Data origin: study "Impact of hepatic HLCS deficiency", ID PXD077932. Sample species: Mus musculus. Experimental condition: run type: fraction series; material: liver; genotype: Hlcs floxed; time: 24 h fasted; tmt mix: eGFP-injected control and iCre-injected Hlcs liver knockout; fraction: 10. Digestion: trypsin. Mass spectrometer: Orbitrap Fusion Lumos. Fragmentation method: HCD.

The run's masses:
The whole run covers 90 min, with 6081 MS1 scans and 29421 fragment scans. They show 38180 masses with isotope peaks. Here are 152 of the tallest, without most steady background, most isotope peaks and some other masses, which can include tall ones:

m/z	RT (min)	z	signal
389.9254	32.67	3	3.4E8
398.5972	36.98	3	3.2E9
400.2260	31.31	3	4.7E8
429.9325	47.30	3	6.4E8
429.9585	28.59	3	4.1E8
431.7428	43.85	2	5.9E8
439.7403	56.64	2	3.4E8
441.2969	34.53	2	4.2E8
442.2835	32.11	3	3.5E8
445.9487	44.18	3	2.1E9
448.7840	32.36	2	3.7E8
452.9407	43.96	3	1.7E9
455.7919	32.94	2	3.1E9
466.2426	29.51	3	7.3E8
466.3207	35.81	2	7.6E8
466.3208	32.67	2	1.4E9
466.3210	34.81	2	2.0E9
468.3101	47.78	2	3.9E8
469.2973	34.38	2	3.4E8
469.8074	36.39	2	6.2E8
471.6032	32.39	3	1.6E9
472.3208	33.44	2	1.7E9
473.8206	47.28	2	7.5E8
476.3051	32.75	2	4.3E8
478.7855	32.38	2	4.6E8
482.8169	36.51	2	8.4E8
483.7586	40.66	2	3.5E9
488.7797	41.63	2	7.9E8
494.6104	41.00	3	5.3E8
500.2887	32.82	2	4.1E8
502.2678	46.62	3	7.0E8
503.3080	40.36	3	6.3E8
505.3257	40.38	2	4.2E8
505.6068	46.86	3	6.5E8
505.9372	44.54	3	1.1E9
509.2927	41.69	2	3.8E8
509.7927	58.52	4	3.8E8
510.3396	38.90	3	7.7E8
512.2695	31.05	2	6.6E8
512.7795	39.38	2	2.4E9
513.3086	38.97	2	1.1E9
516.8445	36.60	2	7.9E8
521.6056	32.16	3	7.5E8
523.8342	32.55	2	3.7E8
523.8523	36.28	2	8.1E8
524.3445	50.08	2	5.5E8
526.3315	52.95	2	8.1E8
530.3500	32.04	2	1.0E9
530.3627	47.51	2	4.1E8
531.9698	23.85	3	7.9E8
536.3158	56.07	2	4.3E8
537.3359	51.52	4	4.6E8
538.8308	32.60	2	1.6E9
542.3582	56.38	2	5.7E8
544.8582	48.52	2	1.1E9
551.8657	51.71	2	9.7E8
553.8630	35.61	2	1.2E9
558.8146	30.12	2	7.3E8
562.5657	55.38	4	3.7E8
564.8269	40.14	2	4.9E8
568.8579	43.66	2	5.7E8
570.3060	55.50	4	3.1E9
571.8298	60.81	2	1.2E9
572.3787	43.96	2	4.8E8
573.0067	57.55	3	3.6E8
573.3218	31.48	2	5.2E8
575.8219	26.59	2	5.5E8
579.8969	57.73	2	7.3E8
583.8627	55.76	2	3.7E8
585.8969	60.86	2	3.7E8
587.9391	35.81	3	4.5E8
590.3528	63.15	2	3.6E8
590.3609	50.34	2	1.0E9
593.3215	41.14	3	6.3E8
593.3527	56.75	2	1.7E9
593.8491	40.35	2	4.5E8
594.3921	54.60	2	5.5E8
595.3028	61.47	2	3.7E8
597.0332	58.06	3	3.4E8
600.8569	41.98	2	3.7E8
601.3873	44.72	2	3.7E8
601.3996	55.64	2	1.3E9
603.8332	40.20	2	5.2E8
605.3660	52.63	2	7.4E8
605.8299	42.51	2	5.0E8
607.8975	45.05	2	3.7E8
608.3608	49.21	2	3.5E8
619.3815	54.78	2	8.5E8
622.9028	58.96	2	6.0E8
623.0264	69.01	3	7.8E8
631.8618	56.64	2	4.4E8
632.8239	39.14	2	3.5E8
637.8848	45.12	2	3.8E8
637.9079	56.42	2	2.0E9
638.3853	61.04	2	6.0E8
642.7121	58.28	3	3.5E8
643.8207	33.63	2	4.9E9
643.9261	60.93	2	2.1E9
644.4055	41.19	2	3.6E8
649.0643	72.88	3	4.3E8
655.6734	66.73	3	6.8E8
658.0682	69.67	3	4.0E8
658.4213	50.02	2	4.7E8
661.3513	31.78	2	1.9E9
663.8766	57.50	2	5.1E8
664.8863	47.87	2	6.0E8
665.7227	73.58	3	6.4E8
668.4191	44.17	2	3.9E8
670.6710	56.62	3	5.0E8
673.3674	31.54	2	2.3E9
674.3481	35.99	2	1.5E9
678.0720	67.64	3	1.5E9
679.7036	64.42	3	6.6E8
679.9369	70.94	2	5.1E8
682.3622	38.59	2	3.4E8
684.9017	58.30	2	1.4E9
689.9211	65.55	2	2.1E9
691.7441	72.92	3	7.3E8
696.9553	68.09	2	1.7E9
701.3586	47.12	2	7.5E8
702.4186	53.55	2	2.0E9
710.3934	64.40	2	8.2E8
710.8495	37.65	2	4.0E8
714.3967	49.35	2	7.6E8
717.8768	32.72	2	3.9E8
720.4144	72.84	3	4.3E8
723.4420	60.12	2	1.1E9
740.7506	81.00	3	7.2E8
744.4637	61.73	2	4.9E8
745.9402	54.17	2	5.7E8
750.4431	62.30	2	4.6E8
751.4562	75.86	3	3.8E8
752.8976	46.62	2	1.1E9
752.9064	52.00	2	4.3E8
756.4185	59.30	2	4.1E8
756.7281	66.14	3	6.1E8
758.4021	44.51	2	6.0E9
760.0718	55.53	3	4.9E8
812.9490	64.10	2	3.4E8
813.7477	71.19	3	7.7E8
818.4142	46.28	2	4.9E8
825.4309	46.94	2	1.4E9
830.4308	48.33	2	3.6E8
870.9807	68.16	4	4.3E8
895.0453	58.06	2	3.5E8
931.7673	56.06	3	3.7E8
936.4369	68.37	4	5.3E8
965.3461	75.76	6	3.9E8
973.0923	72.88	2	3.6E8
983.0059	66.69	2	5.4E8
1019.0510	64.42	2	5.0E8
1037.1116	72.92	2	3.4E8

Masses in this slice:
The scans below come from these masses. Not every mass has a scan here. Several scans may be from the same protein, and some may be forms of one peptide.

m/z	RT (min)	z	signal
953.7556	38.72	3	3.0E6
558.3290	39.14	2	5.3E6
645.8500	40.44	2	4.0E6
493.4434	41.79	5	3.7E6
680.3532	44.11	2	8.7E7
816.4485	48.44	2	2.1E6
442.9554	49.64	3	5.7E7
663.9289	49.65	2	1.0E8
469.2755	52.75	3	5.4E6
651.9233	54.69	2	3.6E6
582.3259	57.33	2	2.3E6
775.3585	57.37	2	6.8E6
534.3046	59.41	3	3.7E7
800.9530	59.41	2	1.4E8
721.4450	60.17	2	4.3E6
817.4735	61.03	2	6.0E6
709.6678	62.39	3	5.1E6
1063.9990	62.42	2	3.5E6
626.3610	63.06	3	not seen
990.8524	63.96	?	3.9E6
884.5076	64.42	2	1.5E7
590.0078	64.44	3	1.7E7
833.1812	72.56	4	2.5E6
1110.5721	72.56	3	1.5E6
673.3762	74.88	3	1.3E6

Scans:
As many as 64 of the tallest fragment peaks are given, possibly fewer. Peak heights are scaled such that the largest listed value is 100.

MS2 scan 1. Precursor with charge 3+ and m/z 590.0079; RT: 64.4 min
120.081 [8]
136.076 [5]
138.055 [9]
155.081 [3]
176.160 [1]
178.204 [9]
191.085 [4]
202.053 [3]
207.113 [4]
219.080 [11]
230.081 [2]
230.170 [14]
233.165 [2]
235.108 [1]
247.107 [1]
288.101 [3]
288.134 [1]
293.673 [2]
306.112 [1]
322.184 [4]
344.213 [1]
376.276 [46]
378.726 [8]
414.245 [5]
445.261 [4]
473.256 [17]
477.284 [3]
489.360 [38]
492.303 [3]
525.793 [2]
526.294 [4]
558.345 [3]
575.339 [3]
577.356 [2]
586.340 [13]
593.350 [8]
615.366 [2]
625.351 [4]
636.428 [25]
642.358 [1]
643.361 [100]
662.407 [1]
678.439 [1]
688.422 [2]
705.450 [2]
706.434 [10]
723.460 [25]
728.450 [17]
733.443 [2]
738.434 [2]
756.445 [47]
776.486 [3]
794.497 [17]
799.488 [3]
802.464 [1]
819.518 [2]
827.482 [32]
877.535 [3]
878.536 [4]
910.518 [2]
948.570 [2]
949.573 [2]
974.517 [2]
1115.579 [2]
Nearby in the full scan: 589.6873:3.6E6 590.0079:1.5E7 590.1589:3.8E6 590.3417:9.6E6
Fragment assignments: 376.28 (y(1) +K[+229.1629]); 489.36 (y(2) +L); 636.43 (y(3) +F); 723.46 (y(4) +S); 794.50 (y(5) +A); 344.21 (b(2) +[+229.1629]-GG); 473.26 (b(3) +E); 586.34 (b(4) +L); 643.36 (b(5) +G); 756.45 (b(6) +L); 827.48 (b(7) +A); 974.52 (b(8) +M[+15.9949]); 705.45 (y(4)-H2O); 706.43 (y(4)-NH3); 776.49 (y(5)-H2O); 877.54 (y(6)-CH4SO); 948.57 (y(7)-CH4SO); 625.35 (b(5)-H2O); 738.43 (b(6)-H2O); 910.52 (b(8)-CH4SO); 445.26 (a(3)); 558.35 (a(4)); 615.37 (a(5)); 728.45 (a(6)); 799.49 (a(7)); 191.09 (int. AM[+15.9949]-CO); 207.11 (int. SF-CO); 219.08 (int. AM[+15.9949]); 235.11 (int. SF); 288.10 (int. M[+15.9949]AS-H2O); 306.11 (int. M[+15.9949]AS); 120.08 (immonium F); 230.17 (cleaved tag); 949.57 (y(7)-CH4SO M+1)
Proposed peptide: [+229.1629]-GGELGLAM[+15.9949]ASFLK[+229.1629], near certain, 99%
From: Acyl-coenzyme A thioesterase 2, mitochondrial (Acot2, Q9QYR9) (or a close relative)

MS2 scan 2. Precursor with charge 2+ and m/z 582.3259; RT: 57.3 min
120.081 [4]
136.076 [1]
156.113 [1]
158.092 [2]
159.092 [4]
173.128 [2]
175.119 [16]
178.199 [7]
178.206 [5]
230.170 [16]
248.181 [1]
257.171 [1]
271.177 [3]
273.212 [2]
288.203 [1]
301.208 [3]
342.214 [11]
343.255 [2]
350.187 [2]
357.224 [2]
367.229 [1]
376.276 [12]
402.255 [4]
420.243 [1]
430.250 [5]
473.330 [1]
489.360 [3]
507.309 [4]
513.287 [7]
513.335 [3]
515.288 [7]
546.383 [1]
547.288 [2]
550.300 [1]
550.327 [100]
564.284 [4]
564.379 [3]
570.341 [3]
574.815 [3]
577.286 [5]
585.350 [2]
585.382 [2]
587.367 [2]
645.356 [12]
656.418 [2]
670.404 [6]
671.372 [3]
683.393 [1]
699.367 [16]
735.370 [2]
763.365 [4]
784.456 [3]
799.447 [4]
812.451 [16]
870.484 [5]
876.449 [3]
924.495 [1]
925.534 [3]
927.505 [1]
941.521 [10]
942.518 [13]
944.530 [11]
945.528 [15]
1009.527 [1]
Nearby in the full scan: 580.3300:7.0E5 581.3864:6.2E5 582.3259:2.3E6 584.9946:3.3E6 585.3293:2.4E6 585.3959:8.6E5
Fragment assignments: 175.12 (y(1) +R); 288.20 (y(2) +I); 587.37 (y(4) +WL); 301.21 (b(1) +[+229.1629]-A); 430.25 (b(2) +E); 577.29 (b(3) +M[+15.9949]); 763.37 (b(4) +W); 876.45 (b(5) +L); 158.09 (y(1)-NH3); 271.18 (y(2)-NH3); 570.34 (y(4)-NH3); 670.40 (y(5)-CH4SO); 799.45 (y(6)-CH4SO); 513.29 (b(3)-CH4SO); 699.37 (b(4)-CH4SO); 812.45 (b(5)-CH4SO); 925.53 (b(6)-CH4SO); 273.21 (a(1)); 402.26 (a(2)); 735.37 (a(4)); 550.33 (parent-CH4SO 2+); 159.09 (immonium W); 230.17 (cleaved tag)
Proposed peptide: [+229.1629]-AEM[+15.9949]WLIR, very likely, 90%
From: UDP-glucuronosyltransferase 2B17 (Ugt2b17, P17717)

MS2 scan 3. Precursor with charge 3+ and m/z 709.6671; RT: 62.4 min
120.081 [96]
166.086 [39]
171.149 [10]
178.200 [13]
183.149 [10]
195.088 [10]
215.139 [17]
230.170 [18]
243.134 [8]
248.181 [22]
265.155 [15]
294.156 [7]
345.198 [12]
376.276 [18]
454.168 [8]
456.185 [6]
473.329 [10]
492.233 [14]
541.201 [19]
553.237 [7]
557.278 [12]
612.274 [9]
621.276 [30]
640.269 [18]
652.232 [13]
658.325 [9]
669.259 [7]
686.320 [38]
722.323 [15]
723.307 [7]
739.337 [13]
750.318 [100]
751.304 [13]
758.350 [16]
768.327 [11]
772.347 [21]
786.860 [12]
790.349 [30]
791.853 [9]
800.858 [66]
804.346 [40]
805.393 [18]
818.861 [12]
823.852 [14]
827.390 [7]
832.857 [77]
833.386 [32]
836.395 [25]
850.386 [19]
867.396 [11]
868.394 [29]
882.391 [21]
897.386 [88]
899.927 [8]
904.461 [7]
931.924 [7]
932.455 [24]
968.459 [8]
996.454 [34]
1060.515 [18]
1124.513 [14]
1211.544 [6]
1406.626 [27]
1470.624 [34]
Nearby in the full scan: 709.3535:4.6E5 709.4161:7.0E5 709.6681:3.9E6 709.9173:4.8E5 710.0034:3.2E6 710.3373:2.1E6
Fragment assignments: 166.09 (y(1) +F); 265.16 (y(2) +V); 345.20 (b(1) +[+229.1629]-D); 492.23 (b(2) +M[+15.9949]); 621.28 (b(3) +E); 750.32 (b(4) +E); 897.39 (b(5) +F); 996.45 (b(6) +V); 1124.51 (b(7) +Q); 1211.54 (b(8) +S); 1470.62 (b(11) +SGD); 804.35 (b(12) 2+ +H); 832.86 (b(13) 2+ +G); 882.39 (b(14) 2+ +V); 931.92 (b(15) 2+ +V); 557.28 (b(3)-CH4SO); 686.32 (b(4)-CH4SO); 833.39 (b(5)-CH4SO); 932.46 (b(6)-CH4SO); 1060.52 (b(7)-CH4SO); 1406.63 (b(11)-CH4SO); 823.85 (b(13)-H2O 2+); 722.32 (a(4)); 968.46 (a(6)); 195.09 (int. HG); 294.16 (int. HGV); 120.08 (immonium F); 230.17 (cleaved tag)
Proposed peptide: [+229.1629]-DM[+15.9949]EEFVQSSGDHGVVVF, near certain, 99%
From: UDP-glucuronosyltransferase 2B17 (Ugt2b17, P17717)

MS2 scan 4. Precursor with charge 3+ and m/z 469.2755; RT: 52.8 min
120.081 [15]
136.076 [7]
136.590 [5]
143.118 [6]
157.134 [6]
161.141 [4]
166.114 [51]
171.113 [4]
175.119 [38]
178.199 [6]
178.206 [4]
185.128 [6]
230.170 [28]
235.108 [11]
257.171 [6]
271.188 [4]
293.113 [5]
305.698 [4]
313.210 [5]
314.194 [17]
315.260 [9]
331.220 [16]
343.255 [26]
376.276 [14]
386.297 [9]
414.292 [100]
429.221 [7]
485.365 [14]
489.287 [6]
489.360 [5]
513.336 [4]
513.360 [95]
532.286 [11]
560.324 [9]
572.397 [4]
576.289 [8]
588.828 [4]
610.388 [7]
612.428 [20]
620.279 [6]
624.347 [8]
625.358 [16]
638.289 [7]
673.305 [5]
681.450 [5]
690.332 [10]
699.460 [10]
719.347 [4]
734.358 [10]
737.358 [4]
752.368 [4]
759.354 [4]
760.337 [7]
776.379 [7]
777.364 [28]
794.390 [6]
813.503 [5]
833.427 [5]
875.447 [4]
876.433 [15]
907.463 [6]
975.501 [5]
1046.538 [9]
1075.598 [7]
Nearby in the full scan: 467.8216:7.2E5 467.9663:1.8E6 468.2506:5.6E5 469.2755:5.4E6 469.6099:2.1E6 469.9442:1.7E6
Fragment assignments: 175.12 (y(1) +R); 331.22 (y(2) +R); 166.11 (y(2) 2+); 794.39 (y(6)); 532.29 (y(9) 2+ +AVV); 343.26 (b(1) +[+229.1629]-L); 414.29 (b(2) +A); 513.36 (b(3) +V); 612.43 (b(4) +V); 699.46 (b(5) +S); 813.50 (b(6) +N); 1075.60 (b(8) +FD); 313.21 (y(2)-H2O); 314.19 (y(2)-NH3); 429.22 (y(3)-NH3); 576.29 (y(4)-NH3); 690.33 (y(5)-NH3); 776.38 (y(6)-H2O); 777.36 (y(6)-NH3); 875.45 (y(7)-H2O); 876.43 (y(7)-NH3); 975.50 (y(8)-NH3); 1046.54 (y(9)-NH3); 681.45 (b(5)-H2O); 315.26 (a(1)); 386.30 (a(2)); 485.37 (a(3)); 143.12 (int. AV-CO); 171.11 (int. AV); 120.08 (immonium F); 230.17 (cleaved tag)
Proposed peptide: [+229.1629]-LAVVSNFDRR, near certain, 99%
From: Haloacid dehalogenase-like hydrolase domain-containing protein 3 (Hdhd3, Q9CYW4)

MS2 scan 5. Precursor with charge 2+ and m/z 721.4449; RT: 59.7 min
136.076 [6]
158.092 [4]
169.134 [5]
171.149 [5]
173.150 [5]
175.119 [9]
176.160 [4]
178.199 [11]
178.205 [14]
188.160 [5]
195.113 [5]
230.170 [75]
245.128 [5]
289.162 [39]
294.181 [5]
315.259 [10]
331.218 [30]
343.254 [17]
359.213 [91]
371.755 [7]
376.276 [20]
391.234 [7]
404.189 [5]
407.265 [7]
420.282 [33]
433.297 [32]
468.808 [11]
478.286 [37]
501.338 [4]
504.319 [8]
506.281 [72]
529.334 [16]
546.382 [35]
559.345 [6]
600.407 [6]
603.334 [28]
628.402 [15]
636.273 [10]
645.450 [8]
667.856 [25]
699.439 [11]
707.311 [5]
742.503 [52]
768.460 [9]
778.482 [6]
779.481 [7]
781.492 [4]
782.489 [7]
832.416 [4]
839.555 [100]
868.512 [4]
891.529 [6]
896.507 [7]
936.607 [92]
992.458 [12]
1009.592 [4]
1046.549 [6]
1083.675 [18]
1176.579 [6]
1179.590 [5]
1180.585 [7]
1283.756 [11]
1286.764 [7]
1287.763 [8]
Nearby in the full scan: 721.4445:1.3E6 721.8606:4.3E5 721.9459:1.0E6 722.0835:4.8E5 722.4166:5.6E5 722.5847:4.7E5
Fragment assignments: 376.28 (y(1) +K[+229.1629]); 433.30 (y(2) +G); 546.38 (y(3) +L); 645.45 (y(4) +V); 742.50 (y(5) +P); 371.76 (y(5) 2+); 839.56 (y(6) +P); 420.28 (y(6) 2+); 936.61 (y(7) +P); 468.81 (y(7) 2+); 1083.68 (y(8) +F); 359.21 (b(1) +[+229.1629]-E); 506.28 (b(2) +F); 603.33 (b(3) +P); 896.51 (b(6) +PPV); 1009.59 (b(7) +L); 331.22 (a(1)); 478.29 (a(2)); 868.51 (a(6)); 195.11 (int. PP); 245.13 (int. FP); 294.18 (int. PPV); 391.23 (int. PPPV); 407.27 (int. PPVL); 504.32 (int. PPPVL); 230.17 (cleaved tag)
Proposed peptide: [+229.1629]-EFPPPVLGK[+229.1629], near certain, 99%
From: Trans-1,2-dihydrobenzene-1,2-diol dehydrogenase (Dhdh, Q9DBB8)

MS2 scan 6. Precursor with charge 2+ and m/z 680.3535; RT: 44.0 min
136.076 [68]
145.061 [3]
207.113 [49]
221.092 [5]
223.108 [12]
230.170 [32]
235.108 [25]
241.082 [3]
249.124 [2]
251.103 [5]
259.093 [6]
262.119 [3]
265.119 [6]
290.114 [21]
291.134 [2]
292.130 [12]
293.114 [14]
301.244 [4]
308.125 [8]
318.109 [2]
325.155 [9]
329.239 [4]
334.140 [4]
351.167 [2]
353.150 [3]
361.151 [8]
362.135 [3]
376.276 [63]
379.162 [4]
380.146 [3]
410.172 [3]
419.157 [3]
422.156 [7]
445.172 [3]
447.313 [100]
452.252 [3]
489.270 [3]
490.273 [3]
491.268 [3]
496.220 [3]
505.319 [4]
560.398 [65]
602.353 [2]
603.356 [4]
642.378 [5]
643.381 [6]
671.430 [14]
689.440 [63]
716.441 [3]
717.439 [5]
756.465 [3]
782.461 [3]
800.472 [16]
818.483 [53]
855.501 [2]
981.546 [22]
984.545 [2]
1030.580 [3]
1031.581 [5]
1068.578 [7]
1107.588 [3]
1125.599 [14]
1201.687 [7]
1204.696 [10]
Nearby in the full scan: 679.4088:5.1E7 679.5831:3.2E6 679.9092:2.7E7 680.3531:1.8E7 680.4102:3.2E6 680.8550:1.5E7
Fragment assignments: 376.28 (y(1) +K[+229.1629]); 447.31 (y(2) +A); 560.40 (y(3) +L); 689.44 (y(4) +E); 818.48 (y(5) +E); 981.55 (y(6) +Y); 1068.58 (y(7) +S); 1125.60 (y(8) +G); 235.11 (b(2) +AY); 292.13 (b(3) +G); 379.16 (b(4) +S); 671.43 (y(4)-H2O); 800.47 (y(5)-H2O); 1107.59 (y(8)-H2O); 361.15 (b(4)-H2O); 207.11 (a(2)); 351.17 (a(4)); 145.06 (int. GS); 221.09 (int. YG); 223.11 (int. SY-CO); 241.08 (int. EE-H2O); 251.10 (int. SY); 259.09 (int. EE); 265.12 (int. YE-CO); 290.11 (int. YGS-H2O); 293.11 (int. YE); 308.13 (int. YGS); 362.14 (int. SYE-H2O); 380.15 (int. SYE); 422.16 (int. YEE); 136.08 (immonium Y); 230.17 (cleaved tag)
Proposed peptide: AYGSYEELAK[+229.1629], near certain, 99%
From: Trans-1,2-dihydrobenzene-1,2-diol dehydrogenase (Dhdh, Q9DBB8)

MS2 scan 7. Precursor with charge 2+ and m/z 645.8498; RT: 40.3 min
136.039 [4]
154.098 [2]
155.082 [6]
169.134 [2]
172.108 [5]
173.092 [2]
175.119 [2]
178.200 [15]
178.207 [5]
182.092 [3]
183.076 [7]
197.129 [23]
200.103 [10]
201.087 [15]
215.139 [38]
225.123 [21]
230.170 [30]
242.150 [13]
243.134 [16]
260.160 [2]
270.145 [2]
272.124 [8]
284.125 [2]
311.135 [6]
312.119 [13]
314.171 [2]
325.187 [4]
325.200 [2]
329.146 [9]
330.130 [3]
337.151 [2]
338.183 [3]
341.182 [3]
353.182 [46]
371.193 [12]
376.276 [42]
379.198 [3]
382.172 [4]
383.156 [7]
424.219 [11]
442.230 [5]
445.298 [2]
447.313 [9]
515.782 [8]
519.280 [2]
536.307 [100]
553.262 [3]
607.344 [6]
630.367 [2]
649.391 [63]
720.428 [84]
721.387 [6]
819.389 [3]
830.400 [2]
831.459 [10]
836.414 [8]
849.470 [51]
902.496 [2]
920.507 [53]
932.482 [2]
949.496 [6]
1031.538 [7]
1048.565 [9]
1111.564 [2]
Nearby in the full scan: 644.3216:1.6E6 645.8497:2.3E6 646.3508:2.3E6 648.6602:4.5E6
Fragment assignments: 376.28 (y(1) +K[+229.1629]); 536.31 (y(2) +C[+57.0215]); 649.39 (y(3) +L); 720.43 (y(4) +A); 849.47 (y(5) +E); 920.51 (y(6) +A); 1048.57 (y(7) +Q); 243.13 (b(2) +EL); 371.19 (b(3) +Q); 442.23 (b(4) +A); 519.28 (y(2)-NH3); 831.46 (y(5)-H2O); 902.50 (y(6)-H2O); 1031.54 (y(7)-NH3); 515.78 (y(7)-H2O 2+); 225.12 (b(2)-H2O); 353.18 (b(3)-H2O); 424.22 (b(4)-H2O); 553.26 (b(5)-H2O); 215.14 (a(2)); 172.11 (int. QA-CO); 173.09 (int. AE-CO); 183.08 (int. AE-H2O); 200.10 (int. QA); 201.09 (int. AE); 242.15 (int. LQ); 272.12 (int. AEA); 311.14 (int. QAE-H2O); 314.17 (int. EAL); 329.15 (int. QAE); 230.17 (cleaved tag)
Proposed peptide: ELQAEALC[+57.0215]K[+229.1629], near certain, 99%
From: BAG family molecular chaperone regulator 1 (Bag1, Q60739)

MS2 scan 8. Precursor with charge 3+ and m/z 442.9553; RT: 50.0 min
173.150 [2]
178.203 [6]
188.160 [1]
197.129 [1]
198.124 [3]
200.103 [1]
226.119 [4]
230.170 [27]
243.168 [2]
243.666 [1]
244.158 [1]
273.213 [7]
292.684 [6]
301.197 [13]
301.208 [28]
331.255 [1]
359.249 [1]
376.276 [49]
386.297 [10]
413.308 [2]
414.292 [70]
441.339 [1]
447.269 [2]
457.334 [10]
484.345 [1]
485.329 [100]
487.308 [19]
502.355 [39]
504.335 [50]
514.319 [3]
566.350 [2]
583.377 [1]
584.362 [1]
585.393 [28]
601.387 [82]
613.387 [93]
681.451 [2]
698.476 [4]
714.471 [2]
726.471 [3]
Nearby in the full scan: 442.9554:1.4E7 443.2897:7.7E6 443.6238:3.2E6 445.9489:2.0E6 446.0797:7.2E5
Fragment assignments: 376.28 (y(1) +K[+229.1629]); 504.34 (y(2) +Q); 601.39 (y(3) +P); 301.20 (y(3) 2+); 714.47 (y(4) +I); 301.21 (b(1) +[+229.1629]-A); 414.29 (b(2) +L); 485.33 (b(3) +A); 613.39 (b(4) +Q); 726.47 (b(5) +I); 359.25 (y(1)-NH3); 487.31 (y(2)-NH3); 244.16 (y(2)-NH3 2+); 583.38 (y(3)-H2O); 584.36 (y(3)-NH3); 292.68 (y(3)-NH3 2+); 273.21 (a(1)); 386.30 (a(2)); 457.33 (a(3)); 585.39 (a(4)); 698.48 (a(5)); 198.12 (int. PQ-CO); 200.10 (int. AQ); 226.12 (int. PQ); 230.17 (cleaved tag)
Proposed peptide: [+229.1629]-ALAQIPQK[+229.1629], near certain, 99%
From: UDP-glucuronosyltransferase 2B17 (Ugt2b17, P17717) (or a close relative)

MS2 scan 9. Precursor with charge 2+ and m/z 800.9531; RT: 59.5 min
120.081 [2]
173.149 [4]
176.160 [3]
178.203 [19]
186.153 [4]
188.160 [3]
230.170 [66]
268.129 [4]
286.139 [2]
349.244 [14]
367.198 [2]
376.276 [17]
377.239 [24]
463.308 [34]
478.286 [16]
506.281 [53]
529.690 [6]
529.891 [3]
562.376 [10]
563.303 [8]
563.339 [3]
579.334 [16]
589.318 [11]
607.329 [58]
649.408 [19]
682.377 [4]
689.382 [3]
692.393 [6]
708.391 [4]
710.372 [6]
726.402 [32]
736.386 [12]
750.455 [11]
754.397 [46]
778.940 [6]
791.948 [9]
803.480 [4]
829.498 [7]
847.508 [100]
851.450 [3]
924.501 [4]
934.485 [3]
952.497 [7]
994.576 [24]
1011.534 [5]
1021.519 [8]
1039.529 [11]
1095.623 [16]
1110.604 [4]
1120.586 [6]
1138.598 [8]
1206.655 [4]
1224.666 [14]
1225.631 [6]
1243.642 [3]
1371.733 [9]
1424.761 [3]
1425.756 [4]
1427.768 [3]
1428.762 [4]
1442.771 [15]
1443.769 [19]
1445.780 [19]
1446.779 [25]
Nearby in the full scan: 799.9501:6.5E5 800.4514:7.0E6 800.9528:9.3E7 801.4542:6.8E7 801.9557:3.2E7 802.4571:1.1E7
Fragment assignments: 376.28 (y(1) +K[+229.1629]); 463.31 (y(2) +S); 562.38 (y(3) +V); 649.41 (y(4) +S); 750.46 (y(5) +T); 847.51 (y(6) +P); 994.58 (y(7) +F); 1095.62 (y(8) +T); 1224.67 (y(9) +E); 377.24 (b(1) +[+229.1629]-F); 506.28 (b(2) +E); 607.33 (b(3) +T); 754.40 (b(4) +F); 851.45 (b(5) +P); 952.50 (b(6) +T); 1039.53 (b(7) +S); 1138.60 (b(8) +V); 1225.63 (b(9) +S); 829.50 (y(6)-H2O); 1206.66 (y(9)-H2O); 589.32 (b(3)-H2O); 736.39 (b(4)-H2O); 934.49 (b(6)-H2O); 1021.52 (b(7)-H2O); 1120.59 (b(8)-H2O); 349.24 (a(1)); 478.29 (a(2)); 579.33 (a(3)); 726.40 (a(4)); 924.50 (a(6)); 1011.53 (a(7)); 1110.60 (a(8)); 791.95 (parent-H2O 2+); 268.13 (int. PTS-H2O); 286.14 (int. PTS); 120.08 (immonium F); 230.17 (cleaved tag)
Proposed peptide: [+229.1629]-FETFPTSVSK[+229.1629], near certain, 99%
From: UDP-glucuronosyltransferase 2B17 (Ugt2b17, P17717)

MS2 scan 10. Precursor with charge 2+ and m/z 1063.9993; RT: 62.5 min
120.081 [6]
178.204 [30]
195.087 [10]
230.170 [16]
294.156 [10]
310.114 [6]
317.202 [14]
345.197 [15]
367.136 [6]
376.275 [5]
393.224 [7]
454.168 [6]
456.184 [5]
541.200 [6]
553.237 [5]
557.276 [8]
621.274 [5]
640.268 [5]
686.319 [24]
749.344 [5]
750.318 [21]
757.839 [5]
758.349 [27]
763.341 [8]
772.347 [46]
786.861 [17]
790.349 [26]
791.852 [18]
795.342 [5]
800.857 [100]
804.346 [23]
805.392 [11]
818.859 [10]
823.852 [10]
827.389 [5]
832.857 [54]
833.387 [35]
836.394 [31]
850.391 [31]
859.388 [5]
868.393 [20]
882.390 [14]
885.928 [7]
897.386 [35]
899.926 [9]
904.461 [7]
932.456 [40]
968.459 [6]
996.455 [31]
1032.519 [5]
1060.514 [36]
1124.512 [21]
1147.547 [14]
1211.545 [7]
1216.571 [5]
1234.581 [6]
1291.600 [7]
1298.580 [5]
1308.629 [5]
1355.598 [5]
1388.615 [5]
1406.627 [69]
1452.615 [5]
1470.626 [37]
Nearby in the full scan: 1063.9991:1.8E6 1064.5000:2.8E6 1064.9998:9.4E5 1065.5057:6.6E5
The same neutral mass as scan 3, at another charge and at about the same time. The peaks in common include scan 3's b(5), b(6), b(7), b(8), b(11), b(12) 2+, b(13) 2+ and b(14) 2+.
Fragment assignments: 345.20 (b(1) +[+229.1629]-D); 621.27 (b(3) +M[+15.9949]E); 750.32 (b(4) +E); 897.39 (b(5) +F); 996.46 (b(6) +V); 1124.51 (b(7) +Q); 1211.55 (b(8) +S); 1298.58 (b(9) +S); 1355.60 (b(10) +G); 1470.63 (b(11) +D); 804.35 (b(12) 2+ +H); 832.86 (b(13) 2+ +G); 882.39 (b(14) 2+ +V); 557.28 (b(3)-CH4SO); 686.32 (b(4)-CH4SO); 833.39 (b(5)-CH4SO); 932.46 (b(6)-CH4SO); 1060.51 (b(7)-CH4SO); 1147.55 (b(8)-CH4SO); 1234.58 (b(9)-CH4SO); 1291.60 (b(10)-CH4SO); 1406.63 (b(11)-CH4SO); 1452.62 (b(11)-H2O); 795.34 (b(12)-H2O 2+); 823.85 (b(13)-H2O 2+); 317.20 (a(1)); 968.46 (a(6)); 294.16 (int. HGV); 310.11 (int. GDH); 367.14 (int. GDHG); 393.22 (int. HGVV); 120.08 (immonium F); 230.17 (cleaved tag)
Proposed peptide: [+229.1629]-DM[+15.9949]EEFVQSSGDHGVVVF, near certain, 99%
From: UDP-glucuronosyltransferase 2B17 (Ugt2b17, P17717)

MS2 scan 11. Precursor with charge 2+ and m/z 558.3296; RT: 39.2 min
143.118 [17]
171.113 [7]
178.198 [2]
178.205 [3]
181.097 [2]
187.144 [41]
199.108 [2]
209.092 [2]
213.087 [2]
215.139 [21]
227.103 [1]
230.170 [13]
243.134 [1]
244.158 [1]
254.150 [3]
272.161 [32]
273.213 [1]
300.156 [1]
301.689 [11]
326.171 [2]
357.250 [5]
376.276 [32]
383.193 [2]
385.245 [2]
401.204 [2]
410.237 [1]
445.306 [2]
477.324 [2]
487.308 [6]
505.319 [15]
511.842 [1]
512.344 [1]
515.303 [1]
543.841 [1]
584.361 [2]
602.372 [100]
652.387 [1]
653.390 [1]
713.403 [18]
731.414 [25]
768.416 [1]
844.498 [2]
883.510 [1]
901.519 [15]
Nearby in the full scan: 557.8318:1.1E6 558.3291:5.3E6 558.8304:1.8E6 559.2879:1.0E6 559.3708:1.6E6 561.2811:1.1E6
Fragment assignments: 376.28 (y(1) +K[+229.1629]); 505.32 (y(2) +E); 602.37 (y(3) +P); 731.41 (y(4) +E); 844.50 (y(5) +I); 901.52 (y(6) +G); 215.14 (b(2) +TL); 272.16 (b(3) +G); 385.25 (b(4) +I); 487.31 (y(2)-H2O); 584.36 (y(3)-H2O); 713.40 (y(4)-H2O); 883.51 (y(6)-H2O); 254.15 (b(3)-H2O); 187.14 (a(2)); 357.25 (a(4)); 143.12 (int. LG-CO); 171.11 (int. LG); 199.11 (int. EP-CO); 209.09 (int. EP-H2O); 227.10 (int. EP); 243.13 (int. IE); 300.16 (int. GIE); 230.17 (cleaved tag)
Proposed peptide: TLGIEPEK[+229.1629], near certain, 99%
From: THUMP domain-containing protein 1 (Thumpd1, Q99J36)

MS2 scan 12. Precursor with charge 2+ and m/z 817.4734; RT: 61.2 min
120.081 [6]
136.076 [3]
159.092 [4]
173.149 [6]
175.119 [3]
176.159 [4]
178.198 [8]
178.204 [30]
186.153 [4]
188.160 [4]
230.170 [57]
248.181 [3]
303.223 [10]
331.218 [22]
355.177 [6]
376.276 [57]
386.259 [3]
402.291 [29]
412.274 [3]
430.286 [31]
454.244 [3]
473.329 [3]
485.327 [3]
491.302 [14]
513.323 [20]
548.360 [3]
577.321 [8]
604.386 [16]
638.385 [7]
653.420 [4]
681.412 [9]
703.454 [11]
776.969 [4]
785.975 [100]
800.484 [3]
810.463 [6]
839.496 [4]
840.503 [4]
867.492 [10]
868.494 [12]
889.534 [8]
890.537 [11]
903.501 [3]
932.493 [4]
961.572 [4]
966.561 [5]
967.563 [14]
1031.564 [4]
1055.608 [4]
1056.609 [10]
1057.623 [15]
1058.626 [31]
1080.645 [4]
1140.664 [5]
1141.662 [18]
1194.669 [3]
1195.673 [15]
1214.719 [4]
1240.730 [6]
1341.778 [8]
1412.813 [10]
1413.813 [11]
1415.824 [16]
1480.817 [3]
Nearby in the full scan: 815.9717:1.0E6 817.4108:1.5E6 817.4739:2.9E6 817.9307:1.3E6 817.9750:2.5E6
Fragment assignments: 376.28 (y(1) +K[+229.1629]); 491.30 (y(2) +D); 604.39 (y(3) +I); 703.45 (y(4) +V); 889.53 (y(5) +W); 1057.62 (y(7) +PA); 331.22 (b(1) +[+229.1629]-T); 430.29 (b(2) +V); 577.32 (b(3) +M[+15.9949]); 1140.66 (y(8)-CH4SO); 412.27 (b(2)-H2O); 513.32 (b(3)-CH4SO); 681.41 (b(5)-CH4SO); 867.49 (b(6)-CH4SO); 966.56 (b(7)-CH4SO); 1194.67 (b(9)-CH4SO); 303.22 (a(1)); 402.29 (a(2)); 355.18 (int. PAW); 454.24 (int. PAWV); 159.09 (immonium W); 230.17 (cleaved tag)
Proposed peptide: [+229.1629]-TVM[+15.9949]PAWVIDK[+229.1629], near certain, 99%
From: NAD(P)H oxidoreductase RTN4IP1, mitochondrial (Rtn4ip1, Q924D0)

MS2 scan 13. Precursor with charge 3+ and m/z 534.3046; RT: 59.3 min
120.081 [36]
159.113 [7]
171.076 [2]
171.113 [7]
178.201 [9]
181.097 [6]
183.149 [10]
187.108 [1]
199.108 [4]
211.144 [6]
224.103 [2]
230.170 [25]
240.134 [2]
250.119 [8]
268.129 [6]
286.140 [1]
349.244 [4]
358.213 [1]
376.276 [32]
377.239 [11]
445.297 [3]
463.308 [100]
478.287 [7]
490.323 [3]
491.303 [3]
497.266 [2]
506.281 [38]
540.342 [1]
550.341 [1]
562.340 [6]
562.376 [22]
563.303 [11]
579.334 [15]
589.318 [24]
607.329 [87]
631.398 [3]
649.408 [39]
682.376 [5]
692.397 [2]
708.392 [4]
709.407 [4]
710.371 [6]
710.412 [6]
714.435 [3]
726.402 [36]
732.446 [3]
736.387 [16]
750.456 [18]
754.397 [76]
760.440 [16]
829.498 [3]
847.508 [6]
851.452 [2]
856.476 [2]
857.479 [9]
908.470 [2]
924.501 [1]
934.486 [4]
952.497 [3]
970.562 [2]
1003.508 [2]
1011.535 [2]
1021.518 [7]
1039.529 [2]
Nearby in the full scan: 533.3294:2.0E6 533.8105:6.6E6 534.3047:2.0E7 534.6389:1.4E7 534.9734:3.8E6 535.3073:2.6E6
Same neutral mass as scan 9, in a different charge state and at about the same time. Recurring here: scan 9's b(6), b(7), y(1), y(2), y(3), y(4), y(5) and y(6).
Fragment assignments: 376.28 (y(1) +K[+229.1629]); 463.31 (y(2) +S); 562.38 (y(3) +V); 649.41 (y(4) +S); 750.46 (y(5) +T); 847.51 (y(6) +P); 377.24 (b(1) +[+229.1629]-F); 506.28 (b(2) +E); 607.33 (b(3) +T); 754.40 (b(4) +F); 851.45 (b(5) +P); 952.50 (b(6) +T); 1039.53 (b(7) +S); 445.30 (y(2)-H2O); 631.40 (y(4)-H2O); 732.45 (y(5)-H2O); 829.50 (y(6)-H2O); 589.32 (b(3)-H2O); 736.39 (b(4)-H2O); 934.49 (b(6)-H2O); 1021.52 (b(7)-H2O); 349.24 (a(1)); 478.29 (a(2)); 579.33 (a(3)); 726.40 (a(4)); 924.50 (a(6)); 1011.54 (a(7)); 159.11 (int. SV-CO); 171.11 (int. PT-CO); 181.10 (int. PT-H2O); 187.11 (int. SV); 199.11 (int. PT); 268.13 (int. PTS-H2O); 286.14 (int. PTS); 120.08 (immonium F); 230.17 (cleaved tag)
Proposed peptide: [+229.1629]-FETFPTSVSK[+229.1629], near certain, 99%
From: UDP-glucuronosyltransferase 2B17 (Ugt2b17, P17717)

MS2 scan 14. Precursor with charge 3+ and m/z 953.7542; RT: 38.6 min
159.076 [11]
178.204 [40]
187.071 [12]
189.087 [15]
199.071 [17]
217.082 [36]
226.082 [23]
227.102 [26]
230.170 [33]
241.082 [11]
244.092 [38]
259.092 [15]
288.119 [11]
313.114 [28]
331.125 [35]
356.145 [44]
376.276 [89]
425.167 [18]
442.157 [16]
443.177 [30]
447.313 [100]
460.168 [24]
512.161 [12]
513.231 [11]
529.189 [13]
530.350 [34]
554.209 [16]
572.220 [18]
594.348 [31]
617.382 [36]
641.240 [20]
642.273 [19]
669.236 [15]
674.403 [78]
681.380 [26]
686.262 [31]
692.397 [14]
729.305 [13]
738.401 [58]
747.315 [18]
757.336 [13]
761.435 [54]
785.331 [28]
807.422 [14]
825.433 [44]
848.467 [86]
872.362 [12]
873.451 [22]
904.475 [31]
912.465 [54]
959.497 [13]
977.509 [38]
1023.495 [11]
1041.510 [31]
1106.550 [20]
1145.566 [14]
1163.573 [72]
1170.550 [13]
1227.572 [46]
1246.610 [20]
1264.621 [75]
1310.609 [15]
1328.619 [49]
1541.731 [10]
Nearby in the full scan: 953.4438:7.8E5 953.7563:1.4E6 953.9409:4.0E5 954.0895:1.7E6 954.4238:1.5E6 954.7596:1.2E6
Fragment assignments: 376.28 (y(1) +K[+229.1629]); 447.31 (y(2) +A); 594.35 (y(3) +M[+15.9949]); 681.38 (y(4) +S); 738.40 (y(5) +G); 825.43 (y(6) +S); 912.47 (y(7) +S); 1041.51 (y(8) +E); 1170.55 (y(9) +E); 1227.57 (y(10) +G); 1328.62 (y(11) +T); 1541.73 (y(13) +NV); 217.08 (b(2) +SE); 331.13 (b(3) +N); 460.17 (b(4) +E); 747.32 (b(7) +SLS); 530.35 (y(3)-CH4SO); 617.38 (y(4)-CH4SO); 674.40 (y(5)-CH4SO); 761.44 (y(6)-CH4SO); 807.42 (y(6)-H2O); 848.47 (y(7)-CH4SO); 977.51 (y(8)-CH4SO); 1023.50 (y(8)-H2O); 1106.55 (y(9)-CH4SO); 1163.57 (y(10)-CH4SO); 1264.62 (y(11)-CH4SO); 1310.61 (y(11)-H2O); 199.07 (b(2)-H2O); 313.11 (b(3)-H2O); 442.16 (b(4)-H2O); 529.19 (b(5)-H2O); 642.27 (b(6)-H2O); 729.31 (b(7)-H2O); 189.09 (a(2)); 159.08 (int. TG); 187.07 (int. GE); 226.08 (int. EN-H2O); 227.10 (int. PE); 241.08 (int. EE-H2O); 244.09 (int. EN); 259.09 (int. EE); 288.12 (int. TGE); 356.15 (int. PEE); 443.18 (int. SPEE); 572.22 (int. PEESE); 686.26 (int. PEESEN); 230.17 (cleaved tag)
Proposed peptide: SENESLSPEESENVTGEESSGSM[+15.9949]AK[+229.1629], near certain, 99%
From: Actin-histidine N-methyltransferase (Setd3, Q91WC0)

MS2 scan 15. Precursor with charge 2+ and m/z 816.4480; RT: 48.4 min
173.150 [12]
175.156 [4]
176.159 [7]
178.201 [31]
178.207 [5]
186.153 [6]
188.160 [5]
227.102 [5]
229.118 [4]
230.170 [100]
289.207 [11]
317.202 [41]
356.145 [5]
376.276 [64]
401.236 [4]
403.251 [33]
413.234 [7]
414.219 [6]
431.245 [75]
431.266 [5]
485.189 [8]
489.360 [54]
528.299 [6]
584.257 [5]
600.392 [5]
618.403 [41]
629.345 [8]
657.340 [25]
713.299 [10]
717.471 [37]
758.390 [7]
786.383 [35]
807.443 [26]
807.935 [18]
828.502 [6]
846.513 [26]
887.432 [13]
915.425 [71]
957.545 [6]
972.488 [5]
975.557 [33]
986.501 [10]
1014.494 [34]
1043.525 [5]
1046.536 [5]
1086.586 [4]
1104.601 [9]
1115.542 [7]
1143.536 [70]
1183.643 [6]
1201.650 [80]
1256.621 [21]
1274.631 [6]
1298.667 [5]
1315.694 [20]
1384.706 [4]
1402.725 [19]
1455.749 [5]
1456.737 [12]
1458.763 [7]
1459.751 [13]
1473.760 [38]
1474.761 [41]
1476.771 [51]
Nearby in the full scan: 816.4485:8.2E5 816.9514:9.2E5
Fragment assignments: 376.28 (y(1) +K[+229.1629]); 489.36 (y(2) +L); 618.40 (y(3) +E); 717.47 (y(4) +V); 846.51 (y(5) +E); 975.56 (y(6) +E); 1104.60 (y(7) +E); 1201.65 (y(8) +P); 1315.69 (y(9) +N); 317.20 (b(1) +[+229.1629]-S); 431.25 (b(2) +N); 528.30 (b(3) +P); 657.34 (b(4) +E); 786.38 (b(5) +E); 915.43 (b(6) +E); 1014.49 (b(7) +V); 1143.54 (b(8) +E); 1256.62 (b(9) +L); 600.39 (y(3)-H2O); 828.50 (y(5)-H2O); 957.55 (y(6)-H2O); 1086.59 (y(7)-H2O); 1183.64 (y(8)-H2O); 1298.67 (y(9)-NH3); 413.23 (b(2)-H2O); 414.22 (b(2)-NH3); 289.21 (a(1)); 403.25 (a(2)); 629.35 (a(4)); 758.39 (a(5)); 887.43 (a(6)); 986.50 (a(7)); 1115.54 (a(8)); 807.44 (parent-H2O 2+); 807.94 (parent-NH3 2+); 227.10 (int. PE); 229.12 (int. EV); 356.15 (int. PEE); 485.19 (int. PEEE); 584.26 (int. PEEEV); 713.30 (int. PEEEVE); 230.17 (cleaved tag)
Proposed peptide: [+229.1629]-SNPEEEVELK[+229.1629], near certain, 99%
From: BAG family molecular chaperone regulator 1 (Bag1, Q60739)

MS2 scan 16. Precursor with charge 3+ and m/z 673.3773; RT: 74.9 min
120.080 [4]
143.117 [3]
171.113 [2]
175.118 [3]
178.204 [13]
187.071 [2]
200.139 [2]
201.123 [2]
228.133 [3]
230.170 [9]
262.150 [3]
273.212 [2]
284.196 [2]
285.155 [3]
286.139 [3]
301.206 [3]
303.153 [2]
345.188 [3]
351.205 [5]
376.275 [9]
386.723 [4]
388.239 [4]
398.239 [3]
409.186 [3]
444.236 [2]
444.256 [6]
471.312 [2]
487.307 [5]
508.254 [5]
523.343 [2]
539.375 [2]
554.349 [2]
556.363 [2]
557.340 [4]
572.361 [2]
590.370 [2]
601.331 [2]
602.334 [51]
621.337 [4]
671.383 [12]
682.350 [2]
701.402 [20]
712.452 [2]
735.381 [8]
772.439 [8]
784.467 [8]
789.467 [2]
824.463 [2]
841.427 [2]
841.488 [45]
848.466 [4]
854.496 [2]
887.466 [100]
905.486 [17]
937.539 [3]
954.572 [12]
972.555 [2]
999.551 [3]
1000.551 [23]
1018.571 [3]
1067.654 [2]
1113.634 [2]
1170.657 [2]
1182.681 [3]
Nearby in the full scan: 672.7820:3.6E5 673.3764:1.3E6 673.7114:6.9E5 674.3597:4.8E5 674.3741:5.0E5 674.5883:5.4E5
Fragment assignments: 175.12 (y(1) +R); 262.15 (y(2) +S); 409.19 (y(3) +M[+15.9949]); 508.25 (y(4) +V); 621.34 (y(5) +L); 735.38 (y(6) +N); 848.47 (y(7) +L); 905.49 (y(8) +G); 1018.57 (y(9) +I); 301.21 (b(1) +[+229.1629]-A); 388.24 (b(2) +S); 487.31 (b(3) +V); 602.33 (b(4) +D); 701.40 (b(5) +V); 772.44 (b(6) +A); 887.47 (b(7) +D); 1000.55 (b(8) +L); 1113.63 (b(9) +I); 1170.66 (b(10) +G); 345.19 (y(3)-CH4SO); 444.26 (y(4)-CH4SO); 557.34 (y(5)-CH4SO); 671.38 (y(6)-CH4SO); 784.47 (y(7)-CH4SO); 841.49 (y(8)-CH4SO); 954.57 (y(9)-CH4SO); 1067.65 (y(10)-CH4SO); 1182.68 (y(11)-CH4SO); 273.21 (a(1)); 972.56 (a(8)); 143.12 (int. VA-CO); 171.11 (int. VA); 187.07 (int. AD); 200.14 (int. LN-CO); 228.13 (int. LN); 284.20 (int. LIG); 285.16 (int. GLN); 286.14 (int. DVA); 398.24 (int. IGLN); 230.17 (cleaved tag)
Proposed peptide: [+229.1629]-ASVDVADLIGLNLVM[+15.9949]SR, near certain, 99%
From: BOS complex subunit TMEM147 (Tmem147, Q9CQG6)

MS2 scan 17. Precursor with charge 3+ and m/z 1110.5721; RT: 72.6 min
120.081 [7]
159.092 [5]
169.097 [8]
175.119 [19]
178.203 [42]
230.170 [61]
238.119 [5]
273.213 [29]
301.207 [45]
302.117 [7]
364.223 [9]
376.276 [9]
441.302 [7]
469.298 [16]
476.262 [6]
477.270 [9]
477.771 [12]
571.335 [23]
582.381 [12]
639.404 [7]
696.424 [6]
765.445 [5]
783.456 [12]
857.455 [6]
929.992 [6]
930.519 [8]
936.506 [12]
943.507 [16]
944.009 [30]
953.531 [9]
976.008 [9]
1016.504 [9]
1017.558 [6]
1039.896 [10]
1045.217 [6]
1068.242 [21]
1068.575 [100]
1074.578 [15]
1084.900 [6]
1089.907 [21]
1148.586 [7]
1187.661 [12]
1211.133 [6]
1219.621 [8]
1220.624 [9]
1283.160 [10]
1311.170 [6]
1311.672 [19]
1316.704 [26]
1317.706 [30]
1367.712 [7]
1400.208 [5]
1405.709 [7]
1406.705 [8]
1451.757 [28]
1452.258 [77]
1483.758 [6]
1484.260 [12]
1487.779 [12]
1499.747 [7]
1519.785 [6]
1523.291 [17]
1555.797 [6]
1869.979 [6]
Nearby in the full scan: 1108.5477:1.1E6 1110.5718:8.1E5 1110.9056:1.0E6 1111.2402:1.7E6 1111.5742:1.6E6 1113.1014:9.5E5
Fragment assignments: 175.12 (y(1) +R); 571.34 (y(4) +PLW); 364.22 (y(5) 2+ +R); 953.53 (y(7) +PE); 477.27 (y(7) 2+); 301.21 (b(1) +[+229.1629]-A); 469.30 (b(3) +PA); 582.38 (b(4) +L); 639.40 (b(5) +G); 696.42 (b(6) +G); 783.46 (b(7) +S); 930.52 (b(8) +F); 1017.56 (b(9) +S); 1074.58 (b(10) +G); 1187.66 (b(11) +L); 1316.70 (b(12) +E); 936.51 (y(7)-NH3); 765.45 (b(7)-H2O); 273.21 (a(1)); 441.30 (a(3)); 302.12 (int. PM[+15.9949]G); 120.08 (immonium F); 159.09 (immonium W); 230.17 (cleaved tag); 1317.71 (b(12) M+1)
Proposed peptide: [+229.1629]-APALGGSFSGLEPM[+15.9949]GLLWAM[+15.9949]EPERPLWR, near certain, 98%
From: Acyl-coenzyme A thioesterase 2, mitochondrial (Acot2, Q9QYR9)

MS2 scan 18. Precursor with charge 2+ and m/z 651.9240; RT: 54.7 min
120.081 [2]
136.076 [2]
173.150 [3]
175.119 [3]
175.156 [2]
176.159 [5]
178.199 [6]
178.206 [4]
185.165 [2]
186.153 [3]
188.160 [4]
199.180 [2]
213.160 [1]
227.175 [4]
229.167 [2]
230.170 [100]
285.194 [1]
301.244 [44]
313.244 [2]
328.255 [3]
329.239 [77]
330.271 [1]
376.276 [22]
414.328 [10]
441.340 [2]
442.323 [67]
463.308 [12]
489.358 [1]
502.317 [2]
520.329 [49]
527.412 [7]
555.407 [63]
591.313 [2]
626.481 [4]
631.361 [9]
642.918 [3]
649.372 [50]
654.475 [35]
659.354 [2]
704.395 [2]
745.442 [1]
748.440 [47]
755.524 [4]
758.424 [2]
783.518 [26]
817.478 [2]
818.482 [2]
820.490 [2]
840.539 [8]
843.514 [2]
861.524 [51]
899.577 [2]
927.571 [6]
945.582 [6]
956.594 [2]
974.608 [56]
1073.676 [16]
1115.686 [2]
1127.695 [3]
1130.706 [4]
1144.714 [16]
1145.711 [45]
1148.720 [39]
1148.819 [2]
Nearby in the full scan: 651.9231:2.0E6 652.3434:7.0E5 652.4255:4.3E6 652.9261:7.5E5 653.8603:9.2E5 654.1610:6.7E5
Fragment assignments: 376.28 (y(1) +K[+229.1629]); 463.31 (y(2) +S); 520.33 (y(3) +G); 649.37 (y(4) +E); 748.44 (y(5) +V); 861.52 (y(6) +L); 974.61 (y(7) +I); 329.24 (b(1) +[+229.1629]-V); 442.32 (b(2) +I); 555.41 (b(3) +L); 654.48 (b(4) +V); 783.52 (b(5) +E); 840.54 (b(6) +G); 927.57 (b(7) +S); 502.32 (y(3)-H2O); 631.36 (y(4)-H2O); 843.51 (y(6)-H2O); 956.59 (y(7)-H2O); 301.24 (a(1)); 414.33 (a(2)); 527.41 (a(3)); 626.48 (a(4)); 755.52 (a(5)); 899.58 (a(7)); 642.92 (parent-H2O 2+); 185.17 (int. LV-CO); 199.18 (int. IL-CO); 213.16 (int. LV); 227.18 (int. IL); 230.17 (cleaved tag)
Proposed peptide: [+229.1629]-VILVEGSK[+229.1629], near certain, 99%
From: Protoporphyrinogen oxidase (Ppox, P51175)

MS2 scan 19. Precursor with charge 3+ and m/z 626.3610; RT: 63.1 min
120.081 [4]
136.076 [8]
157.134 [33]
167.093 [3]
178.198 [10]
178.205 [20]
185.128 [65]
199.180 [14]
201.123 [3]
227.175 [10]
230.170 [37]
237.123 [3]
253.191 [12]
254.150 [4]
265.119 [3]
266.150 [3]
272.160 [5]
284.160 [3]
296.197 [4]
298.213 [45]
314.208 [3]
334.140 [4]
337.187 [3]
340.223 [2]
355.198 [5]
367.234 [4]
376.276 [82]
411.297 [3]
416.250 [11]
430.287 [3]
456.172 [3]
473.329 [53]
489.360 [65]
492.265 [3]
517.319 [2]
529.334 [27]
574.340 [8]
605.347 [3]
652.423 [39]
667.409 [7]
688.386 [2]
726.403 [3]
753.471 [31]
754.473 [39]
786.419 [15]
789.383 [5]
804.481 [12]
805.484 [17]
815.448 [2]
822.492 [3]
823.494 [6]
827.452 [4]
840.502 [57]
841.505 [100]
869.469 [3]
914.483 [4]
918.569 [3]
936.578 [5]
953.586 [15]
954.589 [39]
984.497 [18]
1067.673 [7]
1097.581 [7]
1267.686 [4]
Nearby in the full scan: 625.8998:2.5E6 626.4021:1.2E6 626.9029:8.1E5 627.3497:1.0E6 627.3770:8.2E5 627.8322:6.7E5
Fragment assignments: 376.28 (y(1) +K[+229.1629]); 473.33 (y(2) +P); 667.41 (y(4) +GH); 416.25 (b(1) +[+229.1629]-W); 529.33 (b(2) +L); 869.47 (b(5) +PQN[+0.9840]); 984.50 (b(6) +D); 1097.58 (b(7) +L); 1267.69 (b(9) +LG); 456.17 (int. PQN[+0.9840]D); 230.17 (cleaved tag)
Proposed peptide: [+229.1629]-WLPQN[+0.9840]DLLGHPK[+229.1629], very likely, 85% or [+229.1629]-WLPQ[+0.9840]NDLLGHPK[+229.1629], long shot, 5% or [+229.1629]-WIPQ[+0.9840]NDLLGHPK[+229.1629], long shot, 5%
From: UDP-glucuronosyltransferase 2B17 (Ugt2b17, P17717) (or a close relative)

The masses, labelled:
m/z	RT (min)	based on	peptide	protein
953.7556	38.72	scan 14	SENESLSPEESENVTGEESSGSM[+15.9949]AK[+229.1629]	Setd3
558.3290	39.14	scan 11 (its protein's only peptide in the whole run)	TLGIEPEK[+229.1629]	Thumpd1 (rests on one peptide)
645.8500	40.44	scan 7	ELQAEALC[+57.0215]K[+229.1629]	Bag1
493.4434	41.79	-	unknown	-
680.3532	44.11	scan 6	AYGSYEELAK[+229.1629]	Dhdh
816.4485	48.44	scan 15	[+229.1629]-SNPEEEVELK[+229.1629]	Bag1
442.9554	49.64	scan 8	[+229.1629]-ALAQIPQK[+229.1629]	Ugt2b17 (or a close relative)
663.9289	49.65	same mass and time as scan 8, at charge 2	[+229.1629]-ALAQIPQK[+229.1629]	Ugt2b17 (or a close relative)
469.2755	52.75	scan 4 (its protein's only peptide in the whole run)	[+229.1629]-LAVVSNFDRR	Hdhd3 (rests on one peptide)
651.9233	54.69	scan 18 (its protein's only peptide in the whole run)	[+229.1629]-VILVEGSK[+229.1629]	Ppox (rests on one peptide)
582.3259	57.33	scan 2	[+229.1629]-AEM[+15.9949]WLIR	Ugt2b17
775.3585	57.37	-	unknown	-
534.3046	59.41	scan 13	[+229.1629]-FETFPTSVSK[+229.1629]	Ugt2b17
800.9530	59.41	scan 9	[+229.1629]-FETFPTSVSK[+229.1629]	Ugt2b17
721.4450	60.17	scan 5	[+229.1629]-EFPPPVLGK[+229.1629]	Dhdh
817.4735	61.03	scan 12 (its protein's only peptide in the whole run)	[+229.1629]-TVM[+15.9949]PAWVIDK[+229.1629]	Rtn4ip1 (rests on one peptide)
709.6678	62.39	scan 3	[+229.1629]-DM[+15.9949]EEFVQSSGDHGVVVF	Ugt2b17
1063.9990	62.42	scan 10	[+229.1629]-DM[+15.9949]EEFVQSSGDHGVVVF	Ugt2b17
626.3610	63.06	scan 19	[+229.1629]-WLPQN[+0.9840]DLLGHPK[+229.1629] (site uncertain)	Ugt2b17 (or a close relative)
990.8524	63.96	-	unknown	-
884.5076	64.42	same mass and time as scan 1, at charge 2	[+229.1629]-GGELGLAM[+15.9949]ASFLK[+229.1629]	Acot2 (or a close relative)
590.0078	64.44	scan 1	[+229.1629]-GGELGLAM[+15.9949]ASFLK[+229.1629]	Acot2 (or a close relative)
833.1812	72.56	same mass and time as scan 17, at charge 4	[+229.1629]-APALGGSFSGLEPM[+15.9949]GLLWAM[+15.9949]EPERPLWR	Acot2
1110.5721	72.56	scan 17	[+229.1629]-APALGGSFSGLEPM[+15.9949]GLLWAM[+15.9949]EPERPLWR	Acot2
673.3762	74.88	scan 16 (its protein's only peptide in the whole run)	[+229.1629]-ASVDVADLIGLNLVM[+15.9949]SR	Tmem147 (rests on one peptide)

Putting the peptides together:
- Scans 1 and 17: 2 peptides of Acyl-coenzyme A thioesterase 2, mitochondrial (Acot2, Q9QYR9). These scans cover residues 106-133 and 275-287 of its 453 residues. 1 of the peptides could also come from a close relative.
- Scans 2, 3, 8, 9, 10, 13 and 19: 5 peptides of UDP-glucuronosyltransferase 2B17 (Ugt2b17, P17717). These scans cover residues 74-83, 254-260, 292-308, 328-335 and 357-368 of its 530 residues. 2 of the peptides could also come from a close relative.
- Scans 5 and 6: 2 peptides of Trans-1,2-dihydrobenzene-1,2-diol dehydrogenase (Dhdh, Q9DBB8). These scans cover residues 54-63 and 266-274 of its 333 residues.
- Scans 7 and 15: 2 peptides of BAG family molecular chaperone regulator 1 (Bag1, Q60739). These scans cover residues 232-241 and 275-283 of its 355 residues.